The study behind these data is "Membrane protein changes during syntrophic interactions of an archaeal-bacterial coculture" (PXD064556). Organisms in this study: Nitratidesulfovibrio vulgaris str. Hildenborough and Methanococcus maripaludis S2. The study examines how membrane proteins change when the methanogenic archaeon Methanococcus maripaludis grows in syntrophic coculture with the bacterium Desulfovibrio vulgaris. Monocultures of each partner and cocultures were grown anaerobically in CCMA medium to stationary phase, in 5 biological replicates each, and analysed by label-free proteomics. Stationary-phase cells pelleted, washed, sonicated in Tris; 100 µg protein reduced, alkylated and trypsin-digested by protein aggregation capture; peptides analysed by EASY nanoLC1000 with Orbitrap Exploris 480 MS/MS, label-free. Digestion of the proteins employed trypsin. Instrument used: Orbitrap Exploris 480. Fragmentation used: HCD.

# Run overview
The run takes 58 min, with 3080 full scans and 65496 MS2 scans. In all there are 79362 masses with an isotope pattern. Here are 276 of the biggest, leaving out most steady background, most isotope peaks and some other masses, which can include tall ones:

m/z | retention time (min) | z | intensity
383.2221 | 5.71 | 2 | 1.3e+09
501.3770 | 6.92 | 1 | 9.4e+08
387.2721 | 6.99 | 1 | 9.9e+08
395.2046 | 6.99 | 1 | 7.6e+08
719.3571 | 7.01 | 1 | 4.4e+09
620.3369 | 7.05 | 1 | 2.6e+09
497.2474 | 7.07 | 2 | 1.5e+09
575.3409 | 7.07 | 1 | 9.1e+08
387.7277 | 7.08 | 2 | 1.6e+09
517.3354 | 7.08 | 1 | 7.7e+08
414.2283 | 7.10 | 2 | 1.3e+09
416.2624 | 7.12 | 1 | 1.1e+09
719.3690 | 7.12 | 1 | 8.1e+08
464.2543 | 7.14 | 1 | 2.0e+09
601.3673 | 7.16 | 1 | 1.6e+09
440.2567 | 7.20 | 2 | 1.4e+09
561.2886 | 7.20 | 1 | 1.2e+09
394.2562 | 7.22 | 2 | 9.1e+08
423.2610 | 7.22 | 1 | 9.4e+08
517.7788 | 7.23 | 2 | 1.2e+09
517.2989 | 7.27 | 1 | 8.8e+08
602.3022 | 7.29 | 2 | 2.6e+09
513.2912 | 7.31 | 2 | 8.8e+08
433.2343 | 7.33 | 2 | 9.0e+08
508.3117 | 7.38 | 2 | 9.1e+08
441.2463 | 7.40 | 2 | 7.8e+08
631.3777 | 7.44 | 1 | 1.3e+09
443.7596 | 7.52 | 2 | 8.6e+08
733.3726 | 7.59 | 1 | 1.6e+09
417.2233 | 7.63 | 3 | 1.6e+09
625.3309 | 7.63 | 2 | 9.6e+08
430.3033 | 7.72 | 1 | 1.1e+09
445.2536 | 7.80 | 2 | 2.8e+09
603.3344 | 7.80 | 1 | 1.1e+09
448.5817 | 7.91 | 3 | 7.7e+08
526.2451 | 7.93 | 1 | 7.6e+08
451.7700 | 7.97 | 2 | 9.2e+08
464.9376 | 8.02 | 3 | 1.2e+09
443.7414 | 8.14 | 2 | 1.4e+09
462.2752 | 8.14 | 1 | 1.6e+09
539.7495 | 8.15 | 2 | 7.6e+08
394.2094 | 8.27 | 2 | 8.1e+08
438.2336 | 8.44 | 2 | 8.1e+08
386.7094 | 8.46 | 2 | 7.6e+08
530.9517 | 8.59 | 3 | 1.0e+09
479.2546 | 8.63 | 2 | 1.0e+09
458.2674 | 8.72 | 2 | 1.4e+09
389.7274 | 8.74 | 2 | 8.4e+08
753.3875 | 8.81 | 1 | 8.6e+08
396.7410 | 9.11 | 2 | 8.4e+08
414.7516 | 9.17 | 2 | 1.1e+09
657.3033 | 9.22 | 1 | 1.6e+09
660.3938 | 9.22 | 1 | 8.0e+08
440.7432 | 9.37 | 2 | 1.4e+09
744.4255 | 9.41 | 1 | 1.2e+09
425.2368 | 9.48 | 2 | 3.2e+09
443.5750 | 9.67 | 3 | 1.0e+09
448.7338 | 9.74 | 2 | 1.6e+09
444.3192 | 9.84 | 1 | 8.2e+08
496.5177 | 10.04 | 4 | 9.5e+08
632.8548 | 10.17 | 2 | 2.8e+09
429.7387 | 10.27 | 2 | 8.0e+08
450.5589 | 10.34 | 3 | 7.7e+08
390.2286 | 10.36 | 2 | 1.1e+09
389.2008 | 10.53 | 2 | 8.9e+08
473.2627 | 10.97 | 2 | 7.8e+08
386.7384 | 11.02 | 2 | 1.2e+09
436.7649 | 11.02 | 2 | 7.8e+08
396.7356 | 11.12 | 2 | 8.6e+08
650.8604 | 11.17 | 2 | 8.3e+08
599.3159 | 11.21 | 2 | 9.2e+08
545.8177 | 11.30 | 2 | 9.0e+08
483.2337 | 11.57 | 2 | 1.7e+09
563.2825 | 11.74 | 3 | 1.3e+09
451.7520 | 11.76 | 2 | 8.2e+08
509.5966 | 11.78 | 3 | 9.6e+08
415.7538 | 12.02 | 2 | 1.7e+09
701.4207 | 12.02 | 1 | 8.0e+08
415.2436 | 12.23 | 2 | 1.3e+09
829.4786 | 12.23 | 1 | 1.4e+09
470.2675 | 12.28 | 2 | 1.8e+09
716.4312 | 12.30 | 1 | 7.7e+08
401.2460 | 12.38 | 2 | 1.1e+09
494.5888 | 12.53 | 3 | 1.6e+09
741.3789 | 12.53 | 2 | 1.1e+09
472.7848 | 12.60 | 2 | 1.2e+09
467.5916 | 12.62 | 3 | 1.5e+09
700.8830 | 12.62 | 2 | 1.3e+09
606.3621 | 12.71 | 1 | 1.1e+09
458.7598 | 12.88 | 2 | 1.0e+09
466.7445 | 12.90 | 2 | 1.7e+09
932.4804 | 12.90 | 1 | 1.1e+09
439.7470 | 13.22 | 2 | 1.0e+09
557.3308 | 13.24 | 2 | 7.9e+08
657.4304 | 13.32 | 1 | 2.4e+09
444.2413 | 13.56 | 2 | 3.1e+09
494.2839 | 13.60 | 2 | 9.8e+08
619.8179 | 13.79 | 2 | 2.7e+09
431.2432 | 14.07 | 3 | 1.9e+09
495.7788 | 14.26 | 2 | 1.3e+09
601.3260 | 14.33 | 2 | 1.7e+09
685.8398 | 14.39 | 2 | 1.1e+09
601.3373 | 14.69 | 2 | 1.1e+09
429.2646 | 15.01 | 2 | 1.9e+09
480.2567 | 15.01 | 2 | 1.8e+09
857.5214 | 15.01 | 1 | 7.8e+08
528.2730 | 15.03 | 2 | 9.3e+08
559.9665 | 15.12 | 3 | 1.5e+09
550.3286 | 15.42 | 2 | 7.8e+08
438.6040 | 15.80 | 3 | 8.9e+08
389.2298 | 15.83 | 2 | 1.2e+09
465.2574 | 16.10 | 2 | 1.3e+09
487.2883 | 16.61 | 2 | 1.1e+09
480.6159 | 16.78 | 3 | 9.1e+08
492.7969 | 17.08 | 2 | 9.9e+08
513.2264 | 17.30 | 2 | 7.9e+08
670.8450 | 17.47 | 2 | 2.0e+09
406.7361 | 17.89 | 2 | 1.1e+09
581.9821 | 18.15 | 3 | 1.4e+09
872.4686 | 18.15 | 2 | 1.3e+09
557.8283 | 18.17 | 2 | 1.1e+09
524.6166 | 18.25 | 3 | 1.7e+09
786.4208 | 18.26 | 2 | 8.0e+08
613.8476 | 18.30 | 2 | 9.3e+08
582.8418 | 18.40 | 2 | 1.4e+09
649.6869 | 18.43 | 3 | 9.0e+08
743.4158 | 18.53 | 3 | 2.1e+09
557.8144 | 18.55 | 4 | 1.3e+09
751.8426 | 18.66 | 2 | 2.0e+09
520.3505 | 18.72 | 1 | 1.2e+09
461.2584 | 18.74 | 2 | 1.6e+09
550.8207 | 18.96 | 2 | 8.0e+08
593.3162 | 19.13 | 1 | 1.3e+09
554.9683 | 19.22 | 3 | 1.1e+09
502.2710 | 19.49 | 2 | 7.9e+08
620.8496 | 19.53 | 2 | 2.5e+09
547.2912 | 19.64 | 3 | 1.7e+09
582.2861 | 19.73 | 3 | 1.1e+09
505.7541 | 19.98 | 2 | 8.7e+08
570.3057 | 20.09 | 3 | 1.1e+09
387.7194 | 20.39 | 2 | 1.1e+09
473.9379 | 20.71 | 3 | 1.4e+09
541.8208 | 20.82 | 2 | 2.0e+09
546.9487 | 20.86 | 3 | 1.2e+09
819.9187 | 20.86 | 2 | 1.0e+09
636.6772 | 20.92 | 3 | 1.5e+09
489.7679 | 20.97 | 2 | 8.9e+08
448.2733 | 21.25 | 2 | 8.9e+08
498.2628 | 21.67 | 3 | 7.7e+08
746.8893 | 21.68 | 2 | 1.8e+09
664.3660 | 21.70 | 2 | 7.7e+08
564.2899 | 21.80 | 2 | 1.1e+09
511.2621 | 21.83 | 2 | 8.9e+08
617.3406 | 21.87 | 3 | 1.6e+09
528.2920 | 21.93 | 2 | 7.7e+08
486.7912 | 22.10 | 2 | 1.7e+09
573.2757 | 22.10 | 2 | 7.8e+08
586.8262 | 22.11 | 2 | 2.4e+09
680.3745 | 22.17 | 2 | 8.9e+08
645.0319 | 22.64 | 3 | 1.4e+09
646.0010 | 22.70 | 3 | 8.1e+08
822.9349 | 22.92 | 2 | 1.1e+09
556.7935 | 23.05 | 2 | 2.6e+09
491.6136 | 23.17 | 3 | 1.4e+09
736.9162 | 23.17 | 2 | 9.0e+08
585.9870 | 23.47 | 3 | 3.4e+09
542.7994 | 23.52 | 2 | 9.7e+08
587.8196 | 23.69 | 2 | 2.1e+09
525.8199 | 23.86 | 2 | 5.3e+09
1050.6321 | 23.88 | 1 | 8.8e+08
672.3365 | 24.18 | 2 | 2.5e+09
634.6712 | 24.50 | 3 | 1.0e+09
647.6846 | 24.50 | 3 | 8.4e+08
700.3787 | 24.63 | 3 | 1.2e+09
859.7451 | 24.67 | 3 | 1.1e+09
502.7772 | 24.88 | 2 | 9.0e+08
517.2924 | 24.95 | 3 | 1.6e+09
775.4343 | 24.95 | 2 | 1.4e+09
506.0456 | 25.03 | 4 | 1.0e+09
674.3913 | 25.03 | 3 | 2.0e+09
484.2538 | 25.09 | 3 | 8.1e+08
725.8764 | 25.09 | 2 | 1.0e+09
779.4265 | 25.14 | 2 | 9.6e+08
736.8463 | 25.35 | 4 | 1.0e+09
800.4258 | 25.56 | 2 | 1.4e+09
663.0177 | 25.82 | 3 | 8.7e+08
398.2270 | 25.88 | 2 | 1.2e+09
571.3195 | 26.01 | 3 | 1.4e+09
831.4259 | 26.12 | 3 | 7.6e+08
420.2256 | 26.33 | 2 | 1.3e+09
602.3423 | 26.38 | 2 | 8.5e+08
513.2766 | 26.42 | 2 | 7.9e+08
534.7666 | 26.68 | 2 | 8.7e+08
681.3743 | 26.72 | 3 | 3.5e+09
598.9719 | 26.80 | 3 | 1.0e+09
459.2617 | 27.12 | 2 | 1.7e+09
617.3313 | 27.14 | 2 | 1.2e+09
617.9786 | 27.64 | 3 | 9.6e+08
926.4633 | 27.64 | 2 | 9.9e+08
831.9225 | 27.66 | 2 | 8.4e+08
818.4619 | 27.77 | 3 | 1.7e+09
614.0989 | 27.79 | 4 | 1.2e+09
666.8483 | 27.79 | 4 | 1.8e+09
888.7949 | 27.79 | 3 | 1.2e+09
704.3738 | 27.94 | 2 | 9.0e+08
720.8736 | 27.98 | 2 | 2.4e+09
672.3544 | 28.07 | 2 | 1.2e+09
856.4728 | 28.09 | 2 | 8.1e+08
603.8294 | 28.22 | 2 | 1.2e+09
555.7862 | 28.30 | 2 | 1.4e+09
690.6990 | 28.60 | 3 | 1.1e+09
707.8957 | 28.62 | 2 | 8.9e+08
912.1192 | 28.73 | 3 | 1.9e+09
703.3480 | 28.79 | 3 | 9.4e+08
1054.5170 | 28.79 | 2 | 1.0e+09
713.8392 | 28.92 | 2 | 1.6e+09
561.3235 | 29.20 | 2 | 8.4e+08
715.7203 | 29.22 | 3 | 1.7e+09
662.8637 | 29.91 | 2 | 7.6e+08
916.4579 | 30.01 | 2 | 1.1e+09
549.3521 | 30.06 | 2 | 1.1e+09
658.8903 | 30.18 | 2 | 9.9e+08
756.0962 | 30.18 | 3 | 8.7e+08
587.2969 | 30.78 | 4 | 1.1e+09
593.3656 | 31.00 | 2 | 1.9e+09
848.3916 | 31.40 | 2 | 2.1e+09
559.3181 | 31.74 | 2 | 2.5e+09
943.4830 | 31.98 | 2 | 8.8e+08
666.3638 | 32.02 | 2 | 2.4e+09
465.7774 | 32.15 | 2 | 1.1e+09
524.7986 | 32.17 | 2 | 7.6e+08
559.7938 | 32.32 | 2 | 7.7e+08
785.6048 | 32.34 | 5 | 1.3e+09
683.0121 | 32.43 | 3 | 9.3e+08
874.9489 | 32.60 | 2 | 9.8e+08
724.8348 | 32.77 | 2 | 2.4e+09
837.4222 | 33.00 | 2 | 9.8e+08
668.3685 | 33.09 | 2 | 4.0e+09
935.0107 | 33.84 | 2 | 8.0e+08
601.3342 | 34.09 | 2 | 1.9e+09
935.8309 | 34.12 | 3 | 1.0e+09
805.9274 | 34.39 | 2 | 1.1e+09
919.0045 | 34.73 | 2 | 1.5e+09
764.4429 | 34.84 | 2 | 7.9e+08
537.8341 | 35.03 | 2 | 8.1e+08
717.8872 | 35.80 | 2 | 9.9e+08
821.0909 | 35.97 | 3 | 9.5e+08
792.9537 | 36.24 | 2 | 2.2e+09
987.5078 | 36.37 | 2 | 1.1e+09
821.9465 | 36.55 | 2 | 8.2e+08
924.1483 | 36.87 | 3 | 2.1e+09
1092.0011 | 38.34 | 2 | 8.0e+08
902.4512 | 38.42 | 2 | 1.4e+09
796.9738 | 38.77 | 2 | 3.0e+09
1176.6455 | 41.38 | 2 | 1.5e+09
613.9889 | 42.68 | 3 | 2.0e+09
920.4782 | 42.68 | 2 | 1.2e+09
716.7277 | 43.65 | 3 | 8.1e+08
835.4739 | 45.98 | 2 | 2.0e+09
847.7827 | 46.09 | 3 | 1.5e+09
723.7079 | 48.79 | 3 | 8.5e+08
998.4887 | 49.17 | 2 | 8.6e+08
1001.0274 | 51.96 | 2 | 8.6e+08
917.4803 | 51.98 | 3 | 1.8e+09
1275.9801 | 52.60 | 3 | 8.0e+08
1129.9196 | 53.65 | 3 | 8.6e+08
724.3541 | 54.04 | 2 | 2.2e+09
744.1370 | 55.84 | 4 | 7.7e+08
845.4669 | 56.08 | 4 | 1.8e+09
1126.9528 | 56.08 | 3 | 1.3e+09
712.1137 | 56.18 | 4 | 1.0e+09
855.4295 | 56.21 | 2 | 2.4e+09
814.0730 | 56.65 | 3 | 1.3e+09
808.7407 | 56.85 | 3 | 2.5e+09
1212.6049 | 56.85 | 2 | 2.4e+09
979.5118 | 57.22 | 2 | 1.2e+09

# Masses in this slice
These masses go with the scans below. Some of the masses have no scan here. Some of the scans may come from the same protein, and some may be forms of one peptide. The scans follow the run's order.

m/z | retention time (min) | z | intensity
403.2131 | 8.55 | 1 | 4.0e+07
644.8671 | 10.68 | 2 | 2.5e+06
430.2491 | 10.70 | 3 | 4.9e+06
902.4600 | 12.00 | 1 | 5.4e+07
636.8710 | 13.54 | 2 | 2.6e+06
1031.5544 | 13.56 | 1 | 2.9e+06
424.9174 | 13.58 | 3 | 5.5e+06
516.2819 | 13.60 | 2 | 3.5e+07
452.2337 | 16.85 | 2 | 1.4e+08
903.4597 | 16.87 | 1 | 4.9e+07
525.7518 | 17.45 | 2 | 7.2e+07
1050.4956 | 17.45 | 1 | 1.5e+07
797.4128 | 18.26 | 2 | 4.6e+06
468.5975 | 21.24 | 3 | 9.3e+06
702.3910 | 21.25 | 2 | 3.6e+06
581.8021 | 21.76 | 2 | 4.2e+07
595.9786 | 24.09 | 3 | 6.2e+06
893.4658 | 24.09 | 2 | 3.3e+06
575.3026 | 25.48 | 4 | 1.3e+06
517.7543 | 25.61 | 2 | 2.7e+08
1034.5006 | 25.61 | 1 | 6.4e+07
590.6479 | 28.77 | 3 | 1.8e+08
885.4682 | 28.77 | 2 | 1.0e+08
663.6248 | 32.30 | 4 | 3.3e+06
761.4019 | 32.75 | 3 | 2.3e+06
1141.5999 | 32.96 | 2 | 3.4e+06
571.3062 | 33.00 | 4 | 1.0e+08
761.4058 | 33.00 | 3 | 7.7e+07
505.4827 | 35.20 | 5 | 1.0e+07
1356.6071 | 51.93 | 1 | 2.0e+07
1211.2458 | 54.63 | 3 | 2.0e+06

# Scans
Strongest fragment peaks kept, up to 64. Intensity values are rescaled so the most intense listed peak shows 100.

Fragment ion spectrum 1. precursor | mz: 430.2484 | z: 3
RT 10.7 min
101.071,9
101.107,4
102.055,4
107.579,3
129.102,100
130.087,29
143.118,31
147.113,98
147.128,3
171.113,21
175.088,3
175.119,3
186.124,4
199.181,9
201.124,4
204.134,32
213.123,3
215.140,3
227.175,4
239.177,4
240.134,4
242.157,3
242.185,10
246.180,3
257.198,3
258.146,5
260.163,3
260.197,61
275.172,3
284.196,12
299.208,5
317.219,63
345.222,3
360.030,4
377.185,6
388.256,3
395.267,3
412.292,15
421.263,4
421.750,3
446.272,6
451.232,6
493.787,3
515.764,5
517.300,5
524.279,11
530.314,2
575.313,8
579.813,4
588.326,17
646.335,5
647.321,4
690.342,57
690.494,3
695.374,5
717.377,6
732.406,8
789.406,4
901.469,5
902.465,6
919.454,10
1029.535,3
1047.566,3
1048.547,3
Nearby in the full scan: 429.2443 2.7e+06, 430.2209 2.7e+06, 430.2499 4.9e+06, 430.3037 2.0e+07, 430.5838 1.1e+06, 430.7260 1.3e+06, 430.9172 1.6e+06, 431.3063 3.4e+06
Peak assignments:
101.071	immonium Q
101.107	immonium K
102.055	immonium E
129.102	y1-H2O
130.087	y1-NH3
147.113	y1
242.185	b2
258.146	y2-NH3
275.172	y2
388.256	y3
451.232	y7-H2O++
515.764	y8-NH3++
517.300	y4
524.279	y8++
530.314	internal-KKW[Oxidation]A
579.813	y9-NH3++
588.326	y9++
646.335	y5
717.377	y6
901.469	b7
919.454	y7
1029.535	y8-H2O
Call: IKKW[Oxidation]AEELQK
Estimated confidence: 90%

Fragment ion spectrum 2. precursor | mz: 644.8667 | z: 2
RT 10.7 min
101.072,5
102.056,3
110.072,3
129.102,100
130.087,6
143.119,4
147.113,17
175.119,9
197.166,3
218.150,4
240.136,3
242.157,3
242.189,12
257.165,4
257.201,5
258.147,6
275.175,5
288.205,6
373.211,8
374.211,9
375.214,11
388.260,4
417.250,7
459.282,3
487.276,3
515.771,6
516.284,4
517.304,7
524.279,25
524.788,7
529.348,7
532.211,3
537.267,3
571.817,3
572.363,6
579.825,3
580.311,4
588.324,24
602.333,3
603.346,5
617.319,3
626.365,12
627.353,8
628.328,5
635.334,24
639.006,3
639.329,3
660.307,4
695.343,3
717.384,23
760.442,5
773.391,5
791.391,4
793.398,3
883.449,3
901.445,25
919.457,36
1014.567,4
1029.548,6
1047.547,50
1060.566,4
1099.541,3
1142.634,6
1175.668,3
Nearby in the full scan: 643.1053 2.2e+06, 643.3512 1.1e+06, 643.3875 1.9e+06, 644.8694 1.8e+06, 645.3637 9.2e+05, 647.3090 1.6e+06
The same neutral mass as scan 1, in a different charge state and at about the same time. Shared peaks include scan 1's y1, y2, y3, y4, y6, y7, y8++ and y9++.
Peak assignments:
101.072	immonium Q
102.056	immonium E
129.102	y1-H2O
130.087	y1-NH3
147.113	y1
242.189	b2
257.165	y2-H2O
257.201	internal-KK
258.147	y2-NH3
275.175	y2
388.260	y3
515.771	y8-NH3++
517.304	y4
524.279	y8++
532.211	internal-W[Oxidation]AEE
571.817	b9++
572.363	b4
579.825	y9-NH3++
588.324	y9++
626.365	b5-NH3
628.328	y5-H2O
717.384	y6
901.445	y7-H2O
919.457	y7
1014.567	b8
1029.548	y8-H2O
1047.547	y8
1142.634	b9
1175.668	y9
Call: IKKW[Oxidation]AEELQK
Estimated confidence: 90%

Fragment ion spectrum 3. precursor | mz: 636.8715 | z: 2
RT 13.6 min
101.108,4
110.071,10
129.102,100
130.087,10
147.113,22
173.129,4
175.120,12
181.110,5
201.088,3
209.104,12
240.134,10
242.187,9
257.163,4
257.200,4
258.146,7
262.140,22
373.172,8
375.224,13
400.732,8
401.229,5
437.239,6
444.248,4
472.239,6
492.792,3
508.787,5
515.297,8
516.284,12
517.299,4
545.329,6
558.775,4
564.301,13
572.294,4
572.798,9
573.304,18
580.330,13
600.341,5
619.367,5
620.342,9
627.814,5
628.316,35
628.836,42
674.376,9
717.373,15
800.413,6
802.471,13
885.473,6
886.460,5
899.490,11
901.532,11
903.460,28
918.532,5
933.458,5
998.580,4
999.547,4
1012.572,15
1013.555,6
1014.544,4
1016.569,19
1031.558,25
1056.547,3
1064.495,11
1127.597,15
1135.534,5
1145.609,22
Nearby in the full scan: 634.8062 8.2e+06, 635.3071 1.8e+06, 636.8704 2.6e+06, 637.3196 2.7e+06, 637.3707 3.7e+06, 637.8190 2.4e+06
Against scan 2, this peptide measures about 15.99 Da lighter. Recurring here: that scan's b2, y1, y4 and y6. Shifted by that mass, divided by the ion's charge: that scan's b8 to 998.580, y7 to 903.460, y8 to 1031.558, y8++ to 516.284, y9++ to 580.330.
Peak assignments:
101.108	immonium K
129.102	y1-H2O
130.087	y1-NH3
147.113	y1
242.187	b2
257.163	y2-H2O
258.146	y2-NH3
516.284	y8++
517.299	y4
580.330	y9++
717.373	y6
885.473	b7
903.460	y7
998.580	b8
1013.555	y8-H2O
1014.544	y8-NH3
1031.558	y8
Call: IKKWAEELQK
Estimated confidence: 99%

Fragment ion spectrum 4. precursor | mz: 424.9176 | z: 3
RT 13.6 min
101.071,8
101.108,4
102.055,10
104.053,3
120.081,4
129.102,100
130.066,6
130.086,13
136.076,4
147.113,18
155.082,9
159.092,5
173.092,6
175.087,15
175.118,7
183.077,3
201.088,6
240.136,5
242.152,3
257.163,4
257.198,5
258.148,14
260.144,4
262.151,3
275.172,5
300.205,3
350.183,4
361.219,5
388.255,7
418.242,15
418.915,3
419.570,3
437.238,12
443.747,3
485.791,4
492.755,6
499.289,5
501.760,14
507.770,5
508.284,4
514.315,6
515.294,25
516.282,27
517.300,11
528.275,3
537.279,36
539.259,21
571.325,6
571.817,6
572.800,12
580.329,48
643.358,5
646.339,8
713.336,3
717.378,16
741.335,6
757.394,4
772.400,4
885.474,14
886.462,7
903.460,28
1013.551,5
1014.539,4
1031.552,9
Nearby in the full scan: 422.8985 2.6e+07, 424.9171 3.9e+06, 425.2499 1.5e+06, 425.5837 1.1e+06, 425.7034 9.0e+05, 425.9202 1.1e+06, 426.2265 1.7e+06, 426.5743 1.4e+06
The same neutral mass as scan 3, at another charge and at about the same time. The peaks in common include that scan's b7, y1, y4, y6, y7, y8, y8++ and y9++.
Peak assignments:
101.071	immonium Q
101.108	immonium K
102.055	immonium E
129.102	y1-H2O
130.086	y1-NH3
147.113	y1
159.092	immonium W
257.163	y2-H2O
258.148	y2-NH3
275.172	y2
350.183	y6-H2O++
388.255	y3
418.915	prec-H2O+++
499.289	y4-H2O
507.770	y8-NH3++
514.315	internal-KKWA
516.282	y8++
517.300	y4
571.325	y9-H2O++
571.817	y9-NH3++
580.329	y9++
646.339	y5
717.378	y6
885.474	b7
903.460	y7
1013.551	y8-H2O
1014.539	y8-NH3
1031.552	y8
Call: IKKWAEELQK
Estimated confidence: 99%

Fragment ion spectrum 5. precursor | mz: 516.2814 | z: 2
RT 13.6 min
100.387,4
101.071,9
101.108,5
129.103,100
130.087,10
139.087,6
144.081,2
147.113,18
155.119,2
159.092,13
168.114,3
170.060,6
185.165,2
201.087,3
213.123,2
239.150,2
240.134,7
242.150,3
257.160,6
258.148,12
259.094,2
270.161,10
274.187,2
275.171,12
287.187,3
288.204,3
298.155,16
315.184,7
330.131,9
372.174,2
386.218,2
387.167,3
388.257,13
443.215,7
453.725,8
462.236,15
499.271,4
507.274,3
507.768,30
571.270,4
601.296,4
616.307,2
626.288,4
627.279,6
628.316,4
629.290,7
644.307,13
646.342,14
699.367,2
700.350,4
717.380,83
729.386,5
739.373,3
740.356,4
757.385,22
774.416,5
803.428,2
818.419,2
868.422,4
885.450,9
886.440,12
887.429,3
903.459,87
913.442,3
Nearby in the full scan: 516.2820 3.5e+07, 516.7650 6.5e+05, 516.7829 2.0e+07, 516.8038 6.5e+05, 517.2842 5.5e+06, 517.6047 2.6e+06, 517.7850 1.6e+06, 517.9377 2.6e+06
Against scan 3, the neutral mass is about 241.18 Da lighter. Recurring here: that scan's y1, y6 and y7. Shifted by that mass: scan 3's b7 to 644.307 (b5 here), b8 to 757.385 (b6 here).
Peak assignments:
101.071	immonium Q
101.108	a1
129.103	y1-H2O
130.087	y1-NH3
147.113	y1
159.092	immonium W
201.087	internal-AE
242.150	internal-LQ
257.160	y2-H2O
258.148	y2-NH3
259.094	internal-EE
275.171	y2
287.187	a2
298.155	b2-NH3
315.184	b2
330.131	internal-AEE
372.174	internal-EEL
386.218	b3
387.167	internal-WAE
388.257	y3
443.215	internal-AEEL
507.274	prec-H2O++
507.768	prec-NH3++
616.307	a5
626.288	b5-H2O
627.279	b5-NH3
644.307	b5
646.342	y5
699.367	y6-H2O
700.350	y6-NH3
717.380	y6
739.373	b6-H2O
740.356	b6-NH3
757.385	b6
868.422	b7-NH3
885.450	b7
886.440	y7-NH3
903.459	y7
Call: KWAEELQK
Estimated confidence: 99%

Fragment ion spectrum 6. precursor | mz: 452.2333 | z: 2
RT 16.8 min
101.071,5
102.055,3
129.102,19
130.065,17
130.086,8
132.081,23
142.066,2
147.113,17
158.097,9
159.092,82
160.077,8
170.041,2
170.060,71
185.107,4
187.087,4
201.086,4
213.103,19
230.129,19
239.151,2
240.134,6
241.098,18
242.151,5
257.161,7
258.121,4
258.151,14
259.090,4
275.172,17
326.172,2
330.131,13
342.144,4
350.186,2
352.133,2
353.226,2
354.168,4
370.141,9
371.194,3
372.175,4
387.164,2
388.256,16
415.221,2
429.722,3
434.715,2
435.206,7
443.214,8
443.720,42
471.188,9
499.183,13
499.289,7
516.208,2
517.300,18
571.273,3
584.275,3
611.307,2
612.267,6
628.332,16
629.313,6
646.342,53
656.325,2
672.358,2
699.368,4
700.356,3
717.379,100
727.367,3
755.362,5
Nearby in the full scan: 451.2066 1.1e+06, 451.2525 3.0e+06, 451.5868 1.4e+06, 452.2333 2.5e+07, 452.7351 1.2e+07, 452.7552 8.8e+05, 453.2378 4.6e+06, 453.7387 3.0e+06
Relative to scan 5, the neutral mass is about 128.10 Da lighter. The peaks in common include scan 5's y1, y2, y3, y5 and y6. Shifted by that mass: that scan's b3 to 258.121 (b2 here), b5 to 516.208 (b4 here).
Peak assignments:
101.071	immonium Q
102.055	immonium E
129.102	y1-H2O
130.086	y1-NH3
147.113	y1
159.092	immonium W
201.086	internal-AE
230.129	a2
242.151	internal-LQ
257.161	y2-H2O
258.121	b2
275.172	y2
330.131	internal-AEE
350.186	y6-H2O++
354.168	internal-EEL-H2O
371.194	internal-ELQ
372.175	internal-EEL
387.164	b3
388.256	y3
443.214	internal-AEEL
443.720	prec-NH3++
499.289	y4-H2O
516.208	b4
517.300	y4
628.332	y5-H2O
629.313	y5-NH3
646.342	y5
699.368	y6-H2O
700.356	y6-NH3
717.379	y6
Call: WAEELQK
Estimated confidence: 99%

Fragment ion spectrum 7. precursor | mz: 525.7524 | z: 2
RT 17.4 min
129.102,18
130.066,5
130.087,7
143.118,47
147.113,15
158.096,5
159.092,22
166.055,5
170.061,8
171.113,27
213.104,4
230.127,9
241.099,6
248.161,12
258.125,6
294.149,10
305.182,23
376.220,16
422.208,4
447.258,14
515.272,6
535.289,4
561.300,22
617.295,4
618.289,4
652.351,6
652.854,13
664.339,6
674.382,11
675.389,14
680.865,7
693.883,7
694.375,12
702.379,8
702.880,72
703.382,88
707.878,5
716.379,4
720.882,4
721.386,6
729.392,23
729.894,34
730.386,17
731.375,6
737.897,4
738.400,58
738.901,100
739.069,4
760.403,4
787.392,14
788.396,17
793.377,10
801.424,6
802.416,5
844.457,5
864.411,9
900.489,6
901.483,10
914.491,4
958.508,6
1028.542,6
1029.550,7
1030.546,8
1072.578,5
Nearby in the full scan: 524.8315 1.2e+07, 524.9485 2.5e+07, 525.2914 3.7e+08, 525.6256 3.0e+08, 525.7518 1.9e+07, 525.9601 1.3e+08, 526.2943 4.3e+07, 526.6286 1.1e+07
Compared with scan 6, this peptide measures about 147.04 Da heavier. Shared peaks include scan 6's b2. Shifted by that mass: that scan's y1 to 294.149 (y2 here), y2 to 422.208 (y3 here), y3 to 535.289 (y4 here), y4 to 664.339 (y5 here), y5 to 793.377 (y6 here).
Peak assignments:
159.092	immonium W
166.055	y1
230.127	a2
258.125	b2
294.149	y2
422.208	y3
535.289	y4
664.339	y5
793.377	y6
864.411	y7
Call: WAEELQKM[Oxidation]
Estimated confidence: 90%

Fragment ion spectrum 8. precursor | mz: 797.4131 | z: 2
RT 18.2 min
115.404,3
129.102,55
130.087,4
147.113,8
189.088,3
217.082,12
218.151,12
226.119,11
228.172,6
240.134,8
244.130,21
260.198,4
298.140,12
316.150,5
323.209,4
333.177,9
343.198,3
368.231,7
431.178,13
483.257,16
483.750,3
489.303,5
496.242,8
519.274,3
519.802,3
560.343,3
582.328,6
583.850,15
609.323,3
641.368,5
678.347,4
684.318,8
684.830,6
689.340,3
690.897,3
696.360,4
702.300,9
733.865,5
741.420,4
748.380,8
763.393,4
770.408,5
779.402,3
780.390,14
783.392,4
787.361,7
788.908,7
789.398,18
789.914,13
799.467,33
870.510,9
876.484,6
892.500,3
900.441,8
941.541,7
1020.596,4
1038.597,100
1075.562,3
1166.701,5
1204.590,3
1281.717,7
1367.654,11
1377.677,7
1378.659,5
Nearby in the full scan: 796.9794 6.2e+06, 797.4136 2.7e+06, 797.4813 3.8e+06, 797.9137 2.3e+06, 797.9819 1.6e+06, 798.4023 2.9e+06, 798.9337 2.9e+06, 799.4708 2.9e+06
Peak assignments: no assignments
Call: no peptide assigned

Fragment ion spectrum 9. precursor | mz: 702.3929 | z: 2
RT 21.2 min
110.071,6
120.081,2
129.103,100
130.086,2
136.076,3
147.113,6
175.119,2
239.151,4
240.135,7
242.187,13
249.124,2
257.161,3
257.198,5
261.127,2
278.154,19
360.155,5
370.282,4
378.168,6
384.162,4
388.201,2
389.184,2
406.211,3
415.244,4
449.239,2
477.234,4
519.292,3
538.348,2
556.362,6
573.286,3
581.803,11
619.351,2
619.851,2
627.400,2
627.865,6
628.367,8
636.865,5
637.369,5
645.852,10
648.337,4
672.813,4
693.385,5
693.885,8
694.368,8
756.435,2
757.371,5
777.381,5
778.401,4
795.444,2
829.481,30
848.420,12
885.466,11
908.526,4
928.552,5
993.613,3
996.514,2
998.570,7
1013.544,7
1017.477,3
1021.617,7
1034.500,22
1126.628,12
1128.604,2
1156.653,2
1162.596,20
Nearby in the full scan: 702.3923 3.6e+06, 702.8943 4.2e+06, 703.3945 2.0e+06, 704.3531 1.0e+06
Compared with scan 4, the neutral mass is about 131.04 Da heavier. Shifted by that mass: scan 4's y1 to 278.154 (y2 here), y2 to 406.211 (y3 here), y3 to 519.292 (y4 here), y4 to 648.337 (y5 here), y5 to 777.381 (y6 here).
Peak assignments:
242.187	b2
257.161	internal-QK
257.198	internal-KK
261.127	y2-NH3
278.154	y2
370.282	b3
388.201	y3-H2O
389.184	y3-NH3
406.211	y3
519.292	y4
538.348	b4-H2O
556.362	b4
573.286	y9-NH3++
581.803	y9++
619.351	b10-NH3++
619.851	b10-NH3++ iso1
627.400	b5
627.865	b10++
628.367	b10++ iso1
645.852	y10++
648.337	y5
693.385	prec-H2O++
693.885	prec-NH3++
756.435	b6
777.381	y6
848.420	y7
998.570	b8
1017.477	y8-NH3
1034.500	y8
1126.628	b9
1162.596	y9
Call: IKKWAEELQKM
Estimated confidence: 99%

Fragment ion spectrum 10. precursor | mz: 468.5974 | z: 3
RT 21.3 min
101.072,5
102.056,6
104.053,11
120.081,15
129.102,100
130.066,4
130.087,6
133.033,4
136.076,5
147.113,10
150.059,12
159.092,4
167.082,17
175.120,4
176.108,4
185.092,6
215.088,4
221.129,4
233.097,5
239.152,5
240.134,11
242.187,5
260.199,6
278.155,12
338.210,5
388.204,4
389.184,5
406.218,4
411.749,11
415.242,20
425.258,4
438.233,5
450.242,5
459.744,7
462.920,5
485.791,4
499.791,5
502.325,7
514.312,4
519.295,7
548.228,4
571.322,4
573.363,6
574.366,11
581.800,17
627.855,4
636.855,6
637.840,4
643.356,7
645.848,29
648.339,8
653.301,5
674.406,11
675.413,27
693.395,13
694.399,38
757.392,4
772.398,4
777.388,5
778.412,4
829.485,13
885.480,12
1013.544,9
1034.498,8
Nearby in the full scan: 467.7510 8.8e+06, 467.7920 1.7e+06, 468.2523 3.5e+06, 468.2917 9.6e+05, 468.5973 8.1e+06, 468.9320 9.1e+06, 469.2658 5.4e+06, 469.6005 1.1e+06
Same neutral mass as scan 9, in a different charge state and at about the same time. Shared peaks include that scan's y2, y3, y4, y5, y6, y8, y9++ and y10++.
Peak assignments:
101.072	immonium Q
102.056	immonium E
104.053	immonium M
150.059	y1
159.092	immonium W
242.187	b2
278.155	y2
388.204	y3-H2O
389.184	y3-NH3
406.218	y3
462.920	prec-NH3+++
499.791	b8++
514.312	internal-KKWA
519.295	y4
581.800	y9++
627.855	b10++
645.848	y10++
648.339	y5
777.388	y6
885.480	b7
1034.498	y8
Call: IKKWAEELQKM
Estimated confidence: 99%

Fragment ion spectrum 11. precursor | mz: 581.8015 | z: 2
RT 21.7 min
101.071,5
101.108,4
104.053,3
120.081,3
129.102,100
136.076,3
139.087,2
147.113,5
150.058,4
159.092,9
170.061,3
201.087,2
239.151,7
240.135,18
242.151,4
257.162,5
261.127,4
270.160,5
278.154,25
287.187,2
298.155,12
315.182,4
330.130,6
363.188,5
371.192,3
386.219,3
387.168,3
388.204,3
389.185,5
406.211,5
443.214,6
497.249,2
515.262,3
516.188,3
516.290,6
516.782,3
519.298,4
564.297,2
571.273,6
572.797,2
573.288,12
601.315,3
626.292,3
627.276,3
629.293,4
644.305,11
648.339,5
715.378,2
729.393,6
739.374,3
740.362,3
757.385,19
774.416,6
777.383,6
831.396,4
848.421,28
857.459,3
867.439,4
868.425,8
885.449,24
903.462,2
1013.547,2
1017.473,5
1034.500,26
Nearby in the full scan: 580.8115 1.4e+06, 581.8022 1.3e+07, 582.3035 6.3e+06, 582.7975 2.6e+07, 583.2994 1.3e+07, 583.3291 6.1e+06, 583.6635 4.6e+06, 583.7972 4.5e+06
Against scan 5, the neutral mass is about 131.04 Da heavier. Shared peaks include scan 5's b2, b3, b5, b6 and b7. Shifted by that mass: that scan's y1 to 278.154 (y2 here), y2 to 406.211 (y3 here), y3 to 519.298 (y4 here), y5 to 777.383 (y6 here), y6 to 848.421 (y7 here).
Peak assignments:
101.071	immonium Q
101.108	a1
104.053	immonium M
150.058	y1
159.092	immonium W
201.087	internal-AE
242.151	internal-LQ
257.162	internal-QK
261.127	y2-NH3
278.154	y2
287.187	a2
298.155	b2-NH3
315.182	b2
330.130	internal-AEE
371.192	internal-ELQ
386.219	b3
387.168	internal-WAE
388.204	y3-H2O
389.185	y3-NH3
406.211	y3
443.214	internal-AEEL
497.249	b4-H2O
515.262	b4
519.298	y4
572.797	prec-H2O++
573.288	prec-NH3++
626.292	b5-H2O
627.276	b5-NH3
644.305	b5
648.339	y5
729.393	a6
739.374	b6-H2O
740.362	b6-NH3
757.385	b6
777.383	y6
831.396	y7-NH3
848.421	y7
857.459	a7
867.439	b7-H2O
868.425	b7-NH3
885.449	b7
1013.547	b8
1017.473	y8-NH3
1034.500	y8
Call: KWAEELQKM
Estimated confidence: 99%

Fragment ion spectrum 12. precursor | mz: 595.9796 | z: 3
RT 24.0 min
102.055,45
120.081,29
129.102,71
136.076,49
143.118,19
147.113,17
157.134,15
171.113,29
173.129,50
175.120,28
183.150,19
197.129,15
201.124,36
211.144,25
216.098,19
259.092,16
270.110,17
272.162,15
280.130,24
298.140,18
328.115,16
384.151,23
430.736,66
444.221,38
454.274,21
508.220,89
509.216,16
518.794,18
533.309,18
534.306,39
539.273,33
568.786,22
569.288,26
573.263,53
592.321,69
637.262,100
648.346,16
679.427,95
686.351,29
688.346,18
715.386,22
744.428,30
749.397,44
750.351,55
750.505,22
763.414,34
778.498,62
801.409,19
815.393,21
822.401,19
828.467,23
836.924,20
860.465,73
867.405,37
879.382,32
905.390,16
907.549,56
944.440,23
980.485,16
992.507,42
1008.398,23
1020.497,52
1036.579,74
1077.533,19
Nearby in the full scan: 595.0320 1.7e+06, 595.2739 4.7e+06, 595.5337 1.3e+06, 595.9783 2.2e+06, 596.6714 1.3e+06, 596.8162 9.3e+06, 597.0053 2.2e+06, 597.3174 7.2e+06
Peak assignments:
102.055	immonium E
157.134	a2
175.120	y1
444.221	y4-CH4SO
454.274	b9++
508.220	y4
518.794	b10++
573.263	y5-CH4SO
637.262	y5
679.427	b7
686.351	y6-CH4SO
750.351	y6
750.505	a8
778.498	b8
801.409	y14++
815.393	y7-CH4SO
836.924	y15++
879.382	y7
907.549	b9
944.440	y8-CH4SO
1036.579	b10
Call: LAGRPIAVEELEGM[Oxidation]ER
Estimated confidence: 99%

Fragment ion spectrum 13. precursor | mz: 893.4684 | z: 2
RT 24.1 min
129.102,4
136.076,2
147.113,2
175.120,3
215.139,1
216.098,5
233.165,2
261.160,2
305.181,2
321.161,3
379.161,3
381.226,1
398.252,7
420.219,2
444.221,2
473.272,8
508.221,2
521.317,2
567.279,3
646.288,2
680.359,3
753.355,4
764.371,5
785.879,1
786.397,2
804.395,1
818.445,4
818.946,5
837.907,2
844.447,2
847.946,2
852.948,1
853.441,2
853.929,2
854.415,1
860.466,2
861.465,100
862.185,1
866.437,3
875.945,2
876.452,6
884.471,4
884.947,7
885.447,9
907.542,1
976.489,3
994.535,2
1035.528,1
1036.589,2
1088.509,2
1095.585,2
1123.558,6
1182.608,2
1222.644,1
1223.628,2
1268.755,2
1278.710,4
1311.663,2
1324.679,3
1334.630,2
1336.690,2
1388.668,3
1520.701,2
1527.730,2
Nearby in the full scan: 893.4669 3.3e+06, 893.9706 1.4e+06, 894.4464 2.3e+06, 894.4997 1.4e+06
Same neutral mass as scan 12, at another charge and at about the same time. Shared peaks include scan 12's b9, b10, y1 and y4.
Peak assignments:
175.120	y1
381.226	b4-NH3
398.252	b4
444.221	y4-CH4SO
508.221	y4
764.371	y13-NH3++
861.465	prec-CH4SO++
884.471	prec-H2O++
884.947	prec-NH3++
885.447	prec-NH3++ iso1
907.542	b9
1036.589	b10
1278.710	b12
1324.679	y12-CH4SO
1388.668	y12
Call: LAGRPIAVEELEGM[Oxidation]ER
Estimated confidence: 90%

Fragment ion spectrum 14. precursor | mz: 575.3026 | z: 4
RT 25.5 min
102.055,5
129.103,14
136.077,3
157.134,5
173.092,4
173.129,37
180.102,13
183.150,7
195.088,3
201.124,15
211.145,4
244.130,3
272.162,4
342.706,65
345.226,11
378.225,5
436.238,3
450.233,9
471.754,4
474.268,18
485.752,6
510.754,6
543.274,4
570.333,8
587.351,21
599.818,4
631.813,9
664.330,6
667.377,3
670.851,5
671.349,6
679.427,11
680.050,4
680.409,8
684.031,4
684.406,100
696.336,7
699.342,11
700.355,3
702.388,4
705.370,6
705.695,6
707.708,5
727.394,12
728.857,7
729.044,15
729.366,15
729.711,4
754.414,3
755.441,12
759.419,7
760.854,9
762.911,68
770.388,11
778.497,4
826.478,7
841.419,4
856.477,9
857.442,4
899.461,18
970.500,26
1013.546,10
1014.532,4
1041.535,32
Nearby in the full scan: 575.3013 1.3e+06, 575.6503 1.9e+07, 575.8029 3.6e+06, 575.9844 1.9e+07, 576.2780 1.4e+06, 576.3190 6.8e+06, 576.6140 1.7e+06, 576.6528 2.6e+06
Peak assignments:
102.055	immonium E
157.134	a2
510.754	y8++
599.818	y10-CH4SO++
631.813	y10++
679.427	b7
696.336	y11++
705.370	y18+++
728.857	y12-CH4SO++
729.044	y19+++
760.854	y12++
778.497	b8
Call: LAGRPIAVEELEGM[Oxidation]EREINR
Estimated confidence: 90%

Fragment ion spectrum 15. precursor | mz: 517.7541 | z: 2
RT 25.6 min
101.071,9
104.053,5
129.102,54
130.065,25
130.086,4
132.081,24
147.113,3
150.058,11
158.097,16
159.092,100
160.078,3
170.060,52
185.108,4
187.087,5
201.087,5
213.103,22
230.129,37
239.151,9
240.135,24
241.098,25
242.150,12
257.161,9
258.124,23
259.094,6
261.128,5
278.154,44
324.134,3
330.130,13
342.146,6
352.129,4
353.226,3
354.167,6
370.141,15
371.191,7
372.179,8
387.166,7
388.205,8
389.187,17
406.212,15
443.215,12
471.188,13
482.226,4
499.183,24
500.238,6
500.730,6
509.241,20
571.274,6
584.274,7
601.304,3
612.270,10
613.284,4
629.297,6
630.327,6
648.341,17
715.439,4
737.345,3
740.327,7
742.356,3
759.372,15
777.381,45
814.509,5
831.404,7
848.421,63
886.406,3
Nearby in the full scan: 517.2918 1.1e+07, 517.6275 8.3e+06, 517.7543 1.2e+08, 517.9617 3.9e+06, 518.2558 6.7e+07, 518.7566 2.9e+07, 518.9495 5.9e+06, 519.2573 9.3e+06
Against scan 7, the neutral mass is about 16.00 Da lighter. The peaks in common include scan 7's b2. Moved by the same mass: that scan's y1 to 150.058, y2 to 278.154, y3 to 406.212, y5 to 648.341, y6 to 777.381.
Peak assignments:
101.071	immonium Q
104.053	immonium M
150.058	y1
159.092	immonium W
201.087	internal-AE
230.129	a2
242.150	internal-LQ
257.161	internal-QK
258.124	b2
259.094	internal-EE
261.128	y2-NH3
278.154	y2
330.130	internal-AEE
354.167	internal-EEL-H2O
371.191	internal-ELQ
372.179	internal-EEL
387.166	b3
388.205	y3-H2O
406.212	y3
443.215	internal-AEEL
500.238	internal-EELQ
509.241	prec-NH3++
629.297	b5
630.327	y5-H2O
648.341	y5
740.327	b6-NH3
759.372	y6-H2O
777.381	y6
848.421	y7
Call: WAEELQKM
Estimated confidence: 99%

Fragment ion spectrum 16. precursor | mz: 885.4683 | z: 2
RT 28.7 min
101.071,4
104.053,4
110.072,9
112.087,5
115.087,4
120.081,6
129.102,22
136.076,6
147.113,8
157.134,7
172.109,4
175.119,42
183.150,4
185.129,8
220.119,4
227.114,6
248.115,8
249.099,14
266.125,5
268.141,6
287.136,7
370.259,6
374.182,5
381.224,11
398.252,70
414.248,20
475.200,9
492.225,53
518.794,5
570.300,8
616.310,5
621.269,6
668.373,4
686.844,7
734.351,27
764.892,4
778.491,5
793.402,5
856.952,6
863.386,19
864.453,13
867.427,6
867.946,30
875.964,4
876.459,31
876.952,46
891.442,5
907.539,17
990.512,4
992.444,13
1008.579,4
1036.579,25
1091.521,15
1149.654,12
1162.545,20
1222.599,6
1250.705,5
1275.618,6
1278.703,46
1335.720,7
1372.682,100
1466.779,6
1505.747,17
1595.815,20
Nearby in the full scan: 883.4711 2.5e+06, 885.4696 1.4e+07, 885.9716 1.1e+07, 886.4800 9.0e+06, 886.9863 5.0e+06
Relative to scan 12, the neutral mass is about 15.99 Da lighter. Recurring here: scan 12's b8, b9, b10, b10++ and y1. Shifted by that mass, divided by the ion's charge: scan 12's y4 to 492.225, y5 to 621.269, y6 to 734.351, y7 to 863.386, y14++ to 793.402.
Peak assignments:
104.053	immonium M
112.087	immonium R-NH3
157.134	a2
175.119	y1
185.129	b2
287.136	y2-NH3
370.259	a4
381.224	b4-NH3
398.252	b4
475.200	y4-NH3
492.225	y4
518.794	b10++
621.269	y5
668.373	b13++
686.844	y12++
734.351	y6
764.892	y13++
778.491	b8
793.402	y14++
863.386	y7
876.459	prec-H2O++
876.952	prec-NH3++
907.539	b9
992.444	y8
1008.579	a10
1036.579	b10
1091.521	y9
1149.654	b11
1162.545	y10
1250.705	a12
1275.618	y11
1278.703	b12
1335.720	b13
1372.682	y12
1466.779	b14
1595.815	b15
Call: LAGRPIAVEELEGMER
Estimated confidence: 99%

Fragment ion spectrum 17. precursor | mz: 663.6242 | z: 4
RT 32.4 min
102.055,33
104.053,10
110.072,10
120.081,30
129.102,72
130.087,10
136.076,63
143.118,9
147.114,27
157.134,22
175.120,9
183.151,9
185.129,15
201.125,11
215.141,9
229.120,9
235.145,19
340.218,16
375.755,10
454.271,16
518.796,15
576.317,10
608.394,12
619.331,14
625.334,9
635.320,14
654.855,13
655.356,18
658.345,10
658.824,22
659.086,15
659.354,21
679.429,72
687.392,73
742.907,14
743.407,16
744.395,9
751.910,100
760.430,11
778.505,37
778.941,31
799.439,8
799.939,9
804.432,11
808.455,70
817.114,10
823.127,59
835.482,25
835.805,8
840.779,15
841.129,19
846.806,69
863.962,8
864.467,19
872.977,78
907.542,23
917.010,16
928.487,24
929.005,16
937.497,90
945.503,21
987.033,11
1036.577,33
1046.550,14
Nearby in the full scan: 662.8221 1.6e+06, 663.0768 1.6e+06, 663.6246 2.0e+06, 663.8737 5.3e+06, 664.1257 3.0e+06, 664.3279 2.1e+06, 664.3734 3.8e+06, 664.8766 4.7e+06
Relative to scan 16, this peptide measures about 881.55 Da heavier. The peaks in common include scan 16's b2, b8, b9, b10 and b10++.
Peak assignments:
102.055	immonium E
104.053	immonium M
129.102	y1-H2O
130.087	y1-NH3
147.114	y1
157.134	a2
185.129	b2
201.125	internal-VE-CO
229.120	internal-VE
340.218	b7++
454.271	b9++
518.796	b10++
608.394	b6
625.334	y15+++
679.429	b7
687.392	y11++
742.907	y12-H2O++
743.407	y12-NH3++
751.910	y12++
778.505	b8
799.939	y13-NH3++
808.455	y13++
823.127	y21+++
846.806	y22+++
864.467	y14-NH3++
872.977	y14++
907.542	b9
928.487	y15-H2O++
937.497	y15++
987.033	y16++
1036.577	b10
Call: LAGRPIAVEELEGMEREINRIKK
Estimated confidence: 90%

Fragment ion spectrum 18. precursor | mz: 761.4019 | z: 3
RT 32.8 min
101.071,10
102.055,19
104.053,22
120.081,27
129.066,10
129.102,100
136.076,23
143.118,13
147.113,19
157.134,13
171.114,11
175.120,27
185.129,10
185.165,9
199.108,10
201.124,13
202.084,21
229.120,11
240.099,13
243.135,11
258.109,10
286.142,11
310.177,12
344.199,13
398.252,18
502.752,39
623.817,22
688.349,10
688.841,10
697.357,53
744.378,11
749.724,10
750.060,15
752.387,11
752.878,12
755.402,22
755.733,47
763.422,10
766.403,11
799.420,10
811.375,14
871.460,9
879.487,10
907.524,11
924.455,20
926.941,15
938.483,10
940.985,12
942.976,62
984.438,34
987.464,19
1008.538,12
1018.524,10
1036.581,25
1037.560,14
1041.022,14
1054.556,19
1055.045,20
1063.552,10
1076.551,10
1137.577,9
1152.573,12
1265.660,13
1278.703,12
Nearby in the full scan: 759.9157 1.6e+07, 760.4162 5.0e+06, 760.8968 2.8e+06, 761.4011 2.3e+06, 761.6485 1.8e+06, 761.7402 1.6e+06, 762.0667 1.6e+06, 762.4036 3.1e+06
Relative to scan 17, this peptide measures about 369.28 Da lighter. Shared peaks include scan 17's b2 and b10. Moved by the same mass, divided by the ion's charge: scan 17's y11++ to 502.752 (y8++ here), y13++ to 623.817 (y10++ here).
Peak assignments:
102.055	immonium E
104.053	immonium M
157.134	a2
175.120	y1
185.129	b2
344.199	y5++
398.252	b4
502.752	y8++
623.817	y10++
755.402	prec-H2O+++
755.733	prec-NH3+++
940.985	b17++
942.976	y16++
987.464	y8-NH3
1036.581	b10
1041.022	y18-NH3++
1054.556	b19++
1076.551	y19-NH3++
1278.703	b12
Call: LAGRPIAVEELEGMEREINR
Estimated confidence: 90%

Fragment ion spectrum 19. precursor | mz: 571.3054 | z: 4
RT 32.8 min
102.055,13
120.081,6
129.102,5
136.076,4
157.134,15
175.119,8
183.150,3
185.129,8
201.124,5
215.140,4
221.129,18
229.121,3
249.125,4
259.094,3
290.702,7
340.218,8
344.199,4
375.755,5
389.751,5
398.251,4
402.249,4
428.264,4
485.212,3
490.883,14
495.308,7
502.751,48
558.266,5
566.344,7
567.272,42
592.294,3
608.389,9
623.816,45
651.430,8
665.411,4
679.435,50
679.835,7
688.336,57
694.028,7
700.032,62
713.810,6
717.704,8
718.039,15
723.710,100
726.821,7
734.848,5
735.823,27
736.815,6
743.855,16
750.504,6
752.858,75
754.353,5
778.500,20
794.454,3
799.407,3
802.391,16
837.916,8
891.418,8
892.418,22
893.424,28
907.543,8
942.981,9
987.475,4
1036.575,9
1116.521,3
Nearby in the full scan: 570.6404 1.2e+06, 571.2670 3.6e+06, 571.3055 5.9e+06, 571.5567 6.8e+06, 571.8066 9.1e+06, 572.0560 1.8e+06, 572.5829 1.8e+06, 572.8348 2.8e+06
The same neutral mass as scan 18, at another charge and at about the same time. Recurring here: that scan's b2, b4, b10, y1, y5++, y8++, y10++ and y16++.
Peak assignments:
102.055	immonium E
157.134	a2
175.119	y1
185.129	b2
201.124	internal-VE-CO
229.121	internal-VE
259.094	internal-EE
340.218	b7++
344.199	y5++
389.751	b8++
398.251	b4
402.249	y3
495.308	b5
502.751	y8++
558.266	y9-H2O++
567.272	y9++
608.389	b6
623.816	y10++
651.430	a7
679.435	b7
688.336	y11++
700.032	y18+++
723.710	y19+++
743.855	y12-H2O++
750.504	a8
752.858	y12++
778.500	b8
799.407	y6-NH3
802.391	y13++
837.916	y14++
907.543	b9
942.981	y16++
987.475	y8-NH3
1036.575	b10
1116.521	y9-NH3
Call: LAGRPIAVEELEGMEREINR
Estimated confidence: 99%

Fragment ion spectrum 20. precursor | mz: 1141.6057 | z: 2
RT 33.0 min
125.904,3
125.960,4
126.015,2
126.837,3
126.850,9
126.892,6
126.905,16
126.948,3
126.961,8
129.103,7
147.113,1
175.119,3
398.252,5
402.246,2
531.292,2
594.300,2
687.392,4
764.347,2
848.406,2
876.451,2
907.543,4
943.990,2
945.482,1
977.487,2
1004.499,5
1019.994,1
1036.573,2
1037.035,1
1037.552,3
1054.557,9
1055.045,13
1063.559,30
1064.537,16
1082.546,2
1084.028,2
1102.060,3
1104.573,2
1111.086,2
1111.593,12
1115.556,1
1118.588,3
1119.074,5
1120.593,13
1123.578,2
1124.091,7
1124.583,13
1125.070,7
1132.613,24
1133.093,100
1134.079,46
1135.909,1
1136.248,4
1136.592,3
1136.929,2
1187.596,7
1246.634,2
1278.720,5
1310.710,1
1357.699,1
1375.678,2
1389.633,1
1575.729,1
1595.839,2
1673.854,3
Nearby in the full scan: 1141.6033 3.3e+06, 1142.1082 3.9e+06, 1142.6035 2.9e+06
The same neutral mass as scan 19, in a different charge state and at about the same time. The peaks in common include scan 19's b4, b9, b10, y1 and y3.
Peak assignments:
175.119	y1
398.252	b4
402.246	y3
531.292	y4
687.392	y5
876.451	b16++
907.543	b9
1004.499	y8
1036.573	b10
1054.557	b19++
1132.613	prec-H2O++
1133.093	prec-NH3++
1246.634	y10
1278.720	b12
1375.678	y11
1595.839	b15
Call: LAGRPIAVEELEGMEREINR
Estimated confidence: 90%

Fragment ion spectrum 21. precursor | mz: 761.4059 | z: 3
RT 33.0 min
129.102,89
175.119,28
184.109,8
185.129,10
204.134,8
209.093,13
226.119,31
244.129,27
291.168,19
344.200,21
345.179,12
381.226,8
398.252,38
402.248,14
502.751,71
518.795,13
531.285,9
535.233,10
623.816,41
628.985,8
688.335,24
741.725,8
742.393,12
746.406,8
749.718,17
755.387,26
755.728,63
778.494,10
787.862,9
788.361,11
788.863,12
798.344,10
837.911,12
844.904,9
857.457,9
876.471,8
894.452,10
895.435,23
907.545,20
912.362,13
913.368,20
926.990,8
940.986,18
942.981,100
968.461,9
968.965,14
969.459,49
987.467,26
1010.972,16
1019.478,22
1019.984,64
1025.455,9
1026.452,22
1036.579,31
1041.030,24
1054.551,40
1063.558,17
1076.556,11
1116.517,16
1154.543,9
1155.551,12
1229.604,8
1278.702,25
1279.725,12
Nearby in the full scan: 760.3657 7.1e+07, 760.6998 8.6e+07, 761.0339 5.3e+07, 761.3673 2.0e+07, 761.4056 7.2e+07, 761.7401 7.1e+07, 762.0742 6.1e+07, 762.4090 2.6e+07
The same neutral mass as scan 20, at another charge and at about the same time. Recurring here: scan 20's b9, b10, b12, b16++, b19++, y1, y3 and y4.
Peak assignments:
175.119	y1
185.129	b2
344.200	y5++
381.226	b4-NH3
398.252	b4
402.248	y3
502.751	y8++
518.795	b10++
531.285	y4
623.816	y10++
688.335	y11++
755.728	prec-NH3+++
778.494	b8
837.911	y14++
876.471	b16++
894.452	y15++
907.545	b9
940.986	b17++
942.981	y16++
987.467	y8-NH3
1036.579	b10
1041.030	y18-NH3++
1054.551	b19++
1076.556	y19-NH3++
1116.517	y9-NH3
1229.604	y10-NH3
1278.702	b12
Call: LAGRPIAVEELEGMEREINR
Estimated confidence: 99%
Probably mixed in: DKTFTIADYAKLDFDEDSGK (3+), giving y2 204.134, b2 244.129, y3 291.168, b3 345.179, y5 535.233, y8 912.362

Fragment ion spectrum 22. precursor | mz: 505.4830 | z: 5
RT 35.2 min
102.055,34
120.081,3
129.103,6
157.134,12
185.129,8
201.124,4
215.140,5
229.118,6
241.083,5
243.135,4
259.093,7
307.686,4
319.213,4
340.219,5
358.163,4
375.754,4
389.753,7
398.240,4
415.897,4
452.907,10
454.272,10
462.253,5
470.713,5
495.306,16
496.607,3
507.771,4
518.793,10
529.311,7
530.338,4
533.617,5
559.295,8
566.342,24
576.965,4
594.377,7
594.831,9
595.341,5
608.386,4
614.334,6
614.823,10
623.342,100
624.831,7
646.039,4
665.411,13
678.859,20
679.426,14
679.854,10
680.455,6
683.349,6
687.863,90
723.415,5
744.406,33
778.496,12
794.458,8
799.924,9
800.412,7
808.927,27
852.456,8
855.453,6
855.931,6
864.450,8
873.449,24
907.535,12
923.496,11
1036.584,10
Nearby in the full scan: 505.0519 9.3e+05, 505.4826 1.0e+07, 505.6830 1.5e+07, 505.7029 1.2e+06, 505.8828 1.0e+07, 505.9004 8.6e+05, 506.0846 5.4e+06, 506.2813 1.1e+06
Relative to scan 17, this peptide measures about 128.09 Da lighter. The peaks in common include that scan's b6, b7, b7++, b8, b9, b9++, b10 and b10++. Shifted by that mass, divided by the ion's charge: that scan's y11++ to 623.342 (y10++ here), y12++ to 687.863 (y11++ here), y13++ to 744.406 (y12++ here), y14++ to 808.927 (y13++ here), y15++ to 873.449 (y14++ here).
Peak assignments:
102.055	immonium E
129.103	y1-H2O
157.134	a2
185.129	b2
201.124	internal-VE-CO
215.140	internal-EL-CO
229.118	internal-VE
241.083	internal-EE-H2O
243.135	internal-EL
259.093	internal-EE
340.219	b7++
358.163	internal-VEE
389.753	b8++
415.897	y10+++
454.272	b9++
495.306	b5
496.607	y12+++
518.793	b10++
529.311	y8++
530.338	y4
594.831	y9++
608.386	b6
614.334	y10-H2O++
614.823	y10-NH3++
623.342	y10++
678.859	y11-H2O++
679.426	b7
687.863	y11++
744.406	y12++
778.496	b8
799.924	y13-H2O++
800.412	y13-NH3++
808.927	y13++
864.450	y14-H2O++
873.449	y14++
907.535	b9
1036.584	b10
Call: LAGRPIAVEELEGMEREINRIK
Estimated confidence: 99%

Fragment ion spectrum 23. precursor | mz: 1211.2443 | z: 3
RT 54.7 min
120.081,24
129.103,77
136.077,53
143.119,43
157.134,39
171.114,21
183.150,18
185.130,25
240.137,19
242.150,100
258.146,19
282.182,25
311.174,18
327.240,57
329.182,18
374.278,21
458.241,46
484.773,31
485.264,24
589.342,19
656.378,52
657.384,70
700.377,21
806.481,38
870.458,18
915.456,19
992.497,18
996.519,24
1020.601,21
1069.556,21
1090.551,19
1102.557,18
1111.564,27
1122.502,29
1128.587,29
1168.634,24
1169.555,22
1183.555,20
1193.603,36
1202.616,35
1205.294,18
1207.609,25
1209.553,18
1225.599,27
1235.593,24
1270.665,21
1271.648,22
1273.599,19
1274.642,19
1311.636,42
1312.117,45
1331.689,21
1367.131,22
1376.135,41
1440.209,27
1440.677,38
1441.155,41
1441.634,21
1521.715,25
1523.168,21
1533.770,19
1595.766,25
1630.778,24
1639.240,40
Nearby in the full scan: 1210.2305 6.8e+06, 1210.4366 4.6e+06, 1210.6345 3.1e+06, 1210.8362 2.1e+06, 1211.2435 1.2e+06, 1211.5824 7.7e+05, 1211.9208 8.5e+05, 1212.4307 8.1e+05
Peak assignments: no assignments
Call: no peptide assigned

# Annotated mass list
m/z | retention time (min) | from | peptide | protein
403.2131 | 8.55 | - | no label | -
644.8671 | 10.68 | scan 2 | IKKW[Oxidation]AEELQK | flaD
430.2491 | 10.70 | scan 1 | IKKW[Oxidation]AEELQK | flaD
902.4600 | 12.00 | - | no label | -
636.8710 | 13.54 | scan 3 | IKKWAEELQK | flaD
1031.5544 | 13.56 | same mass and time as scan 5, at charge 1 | KWAEELQK | flaD
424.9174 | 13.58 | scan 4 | IKKWAEELQK | flaD
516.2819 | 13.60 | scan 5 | KWAEELQK | flaD
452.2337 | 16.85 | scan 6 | WAEELQK | flaD
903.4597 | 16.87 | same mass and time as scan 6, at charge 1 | WAEELQK | flaD
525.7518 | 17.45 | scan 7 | WAEELQKM[Oxidation] | flaD
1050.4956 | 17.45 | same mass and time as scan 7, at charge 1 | WAEELQKM[Oxidation] | flaD
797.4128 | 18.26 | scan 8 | no label | -
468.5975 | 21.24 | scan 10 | IKKWAEELQKM | flaD
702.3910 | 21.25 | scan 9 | IKKWAEELQKM | flaD
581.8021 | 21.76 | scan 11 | KWAEELQKM | flaD
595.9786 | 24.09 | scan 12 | LAGRPIAVEELEGM[Oxidation]ER | flaD
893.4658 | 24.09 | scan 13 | LAGRPIAVEELEGM[Oxidation]ER | flaD
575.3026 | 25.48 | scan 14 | LAGRPIAVEELEGM[Oxidation]EREINR | flaD
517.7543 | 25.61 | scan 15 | WAEELQKM | flaD
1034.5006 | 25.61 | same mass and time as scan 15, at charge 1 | WAEELQKM | flaD
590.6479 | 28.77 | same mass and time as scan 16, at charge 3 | LAGRPIAVEELEGMER | flaD
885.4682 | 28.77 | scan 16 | LAGRPIAVEELEGMER | flaD
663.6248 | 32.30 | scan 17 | LAGRPIAVEELEGMEREINRIKK | flaD
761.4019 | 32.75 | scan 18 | LAGRPIAVEELEGMEREINR | flaD
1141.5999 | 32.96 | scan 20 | LAGRPIAVEELEGMEREINR | flaD
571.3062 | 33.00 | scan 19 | LAGRPIAVEELEGMEREINR | flaD
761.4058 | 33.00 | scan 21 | LAGRPIAVEELEGMEREINR | flaD
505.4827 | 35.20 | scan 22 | LAGRPIAVEELEGMEREINRIK | flaD
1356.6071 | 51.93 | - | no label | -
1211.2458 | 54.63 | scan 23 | no label | -

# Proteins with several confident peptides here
- Scans 1, 2, 3, 4, 5, 6, 7, 9, 10, 11, 12, 13, 14, 15, 16, 17, 18, 19, 20, 21 and 22: 10 peptides of Flagella accessory protein D (flaD, Q6LWN9). These scans cover residues 292-322 of its 322 residues.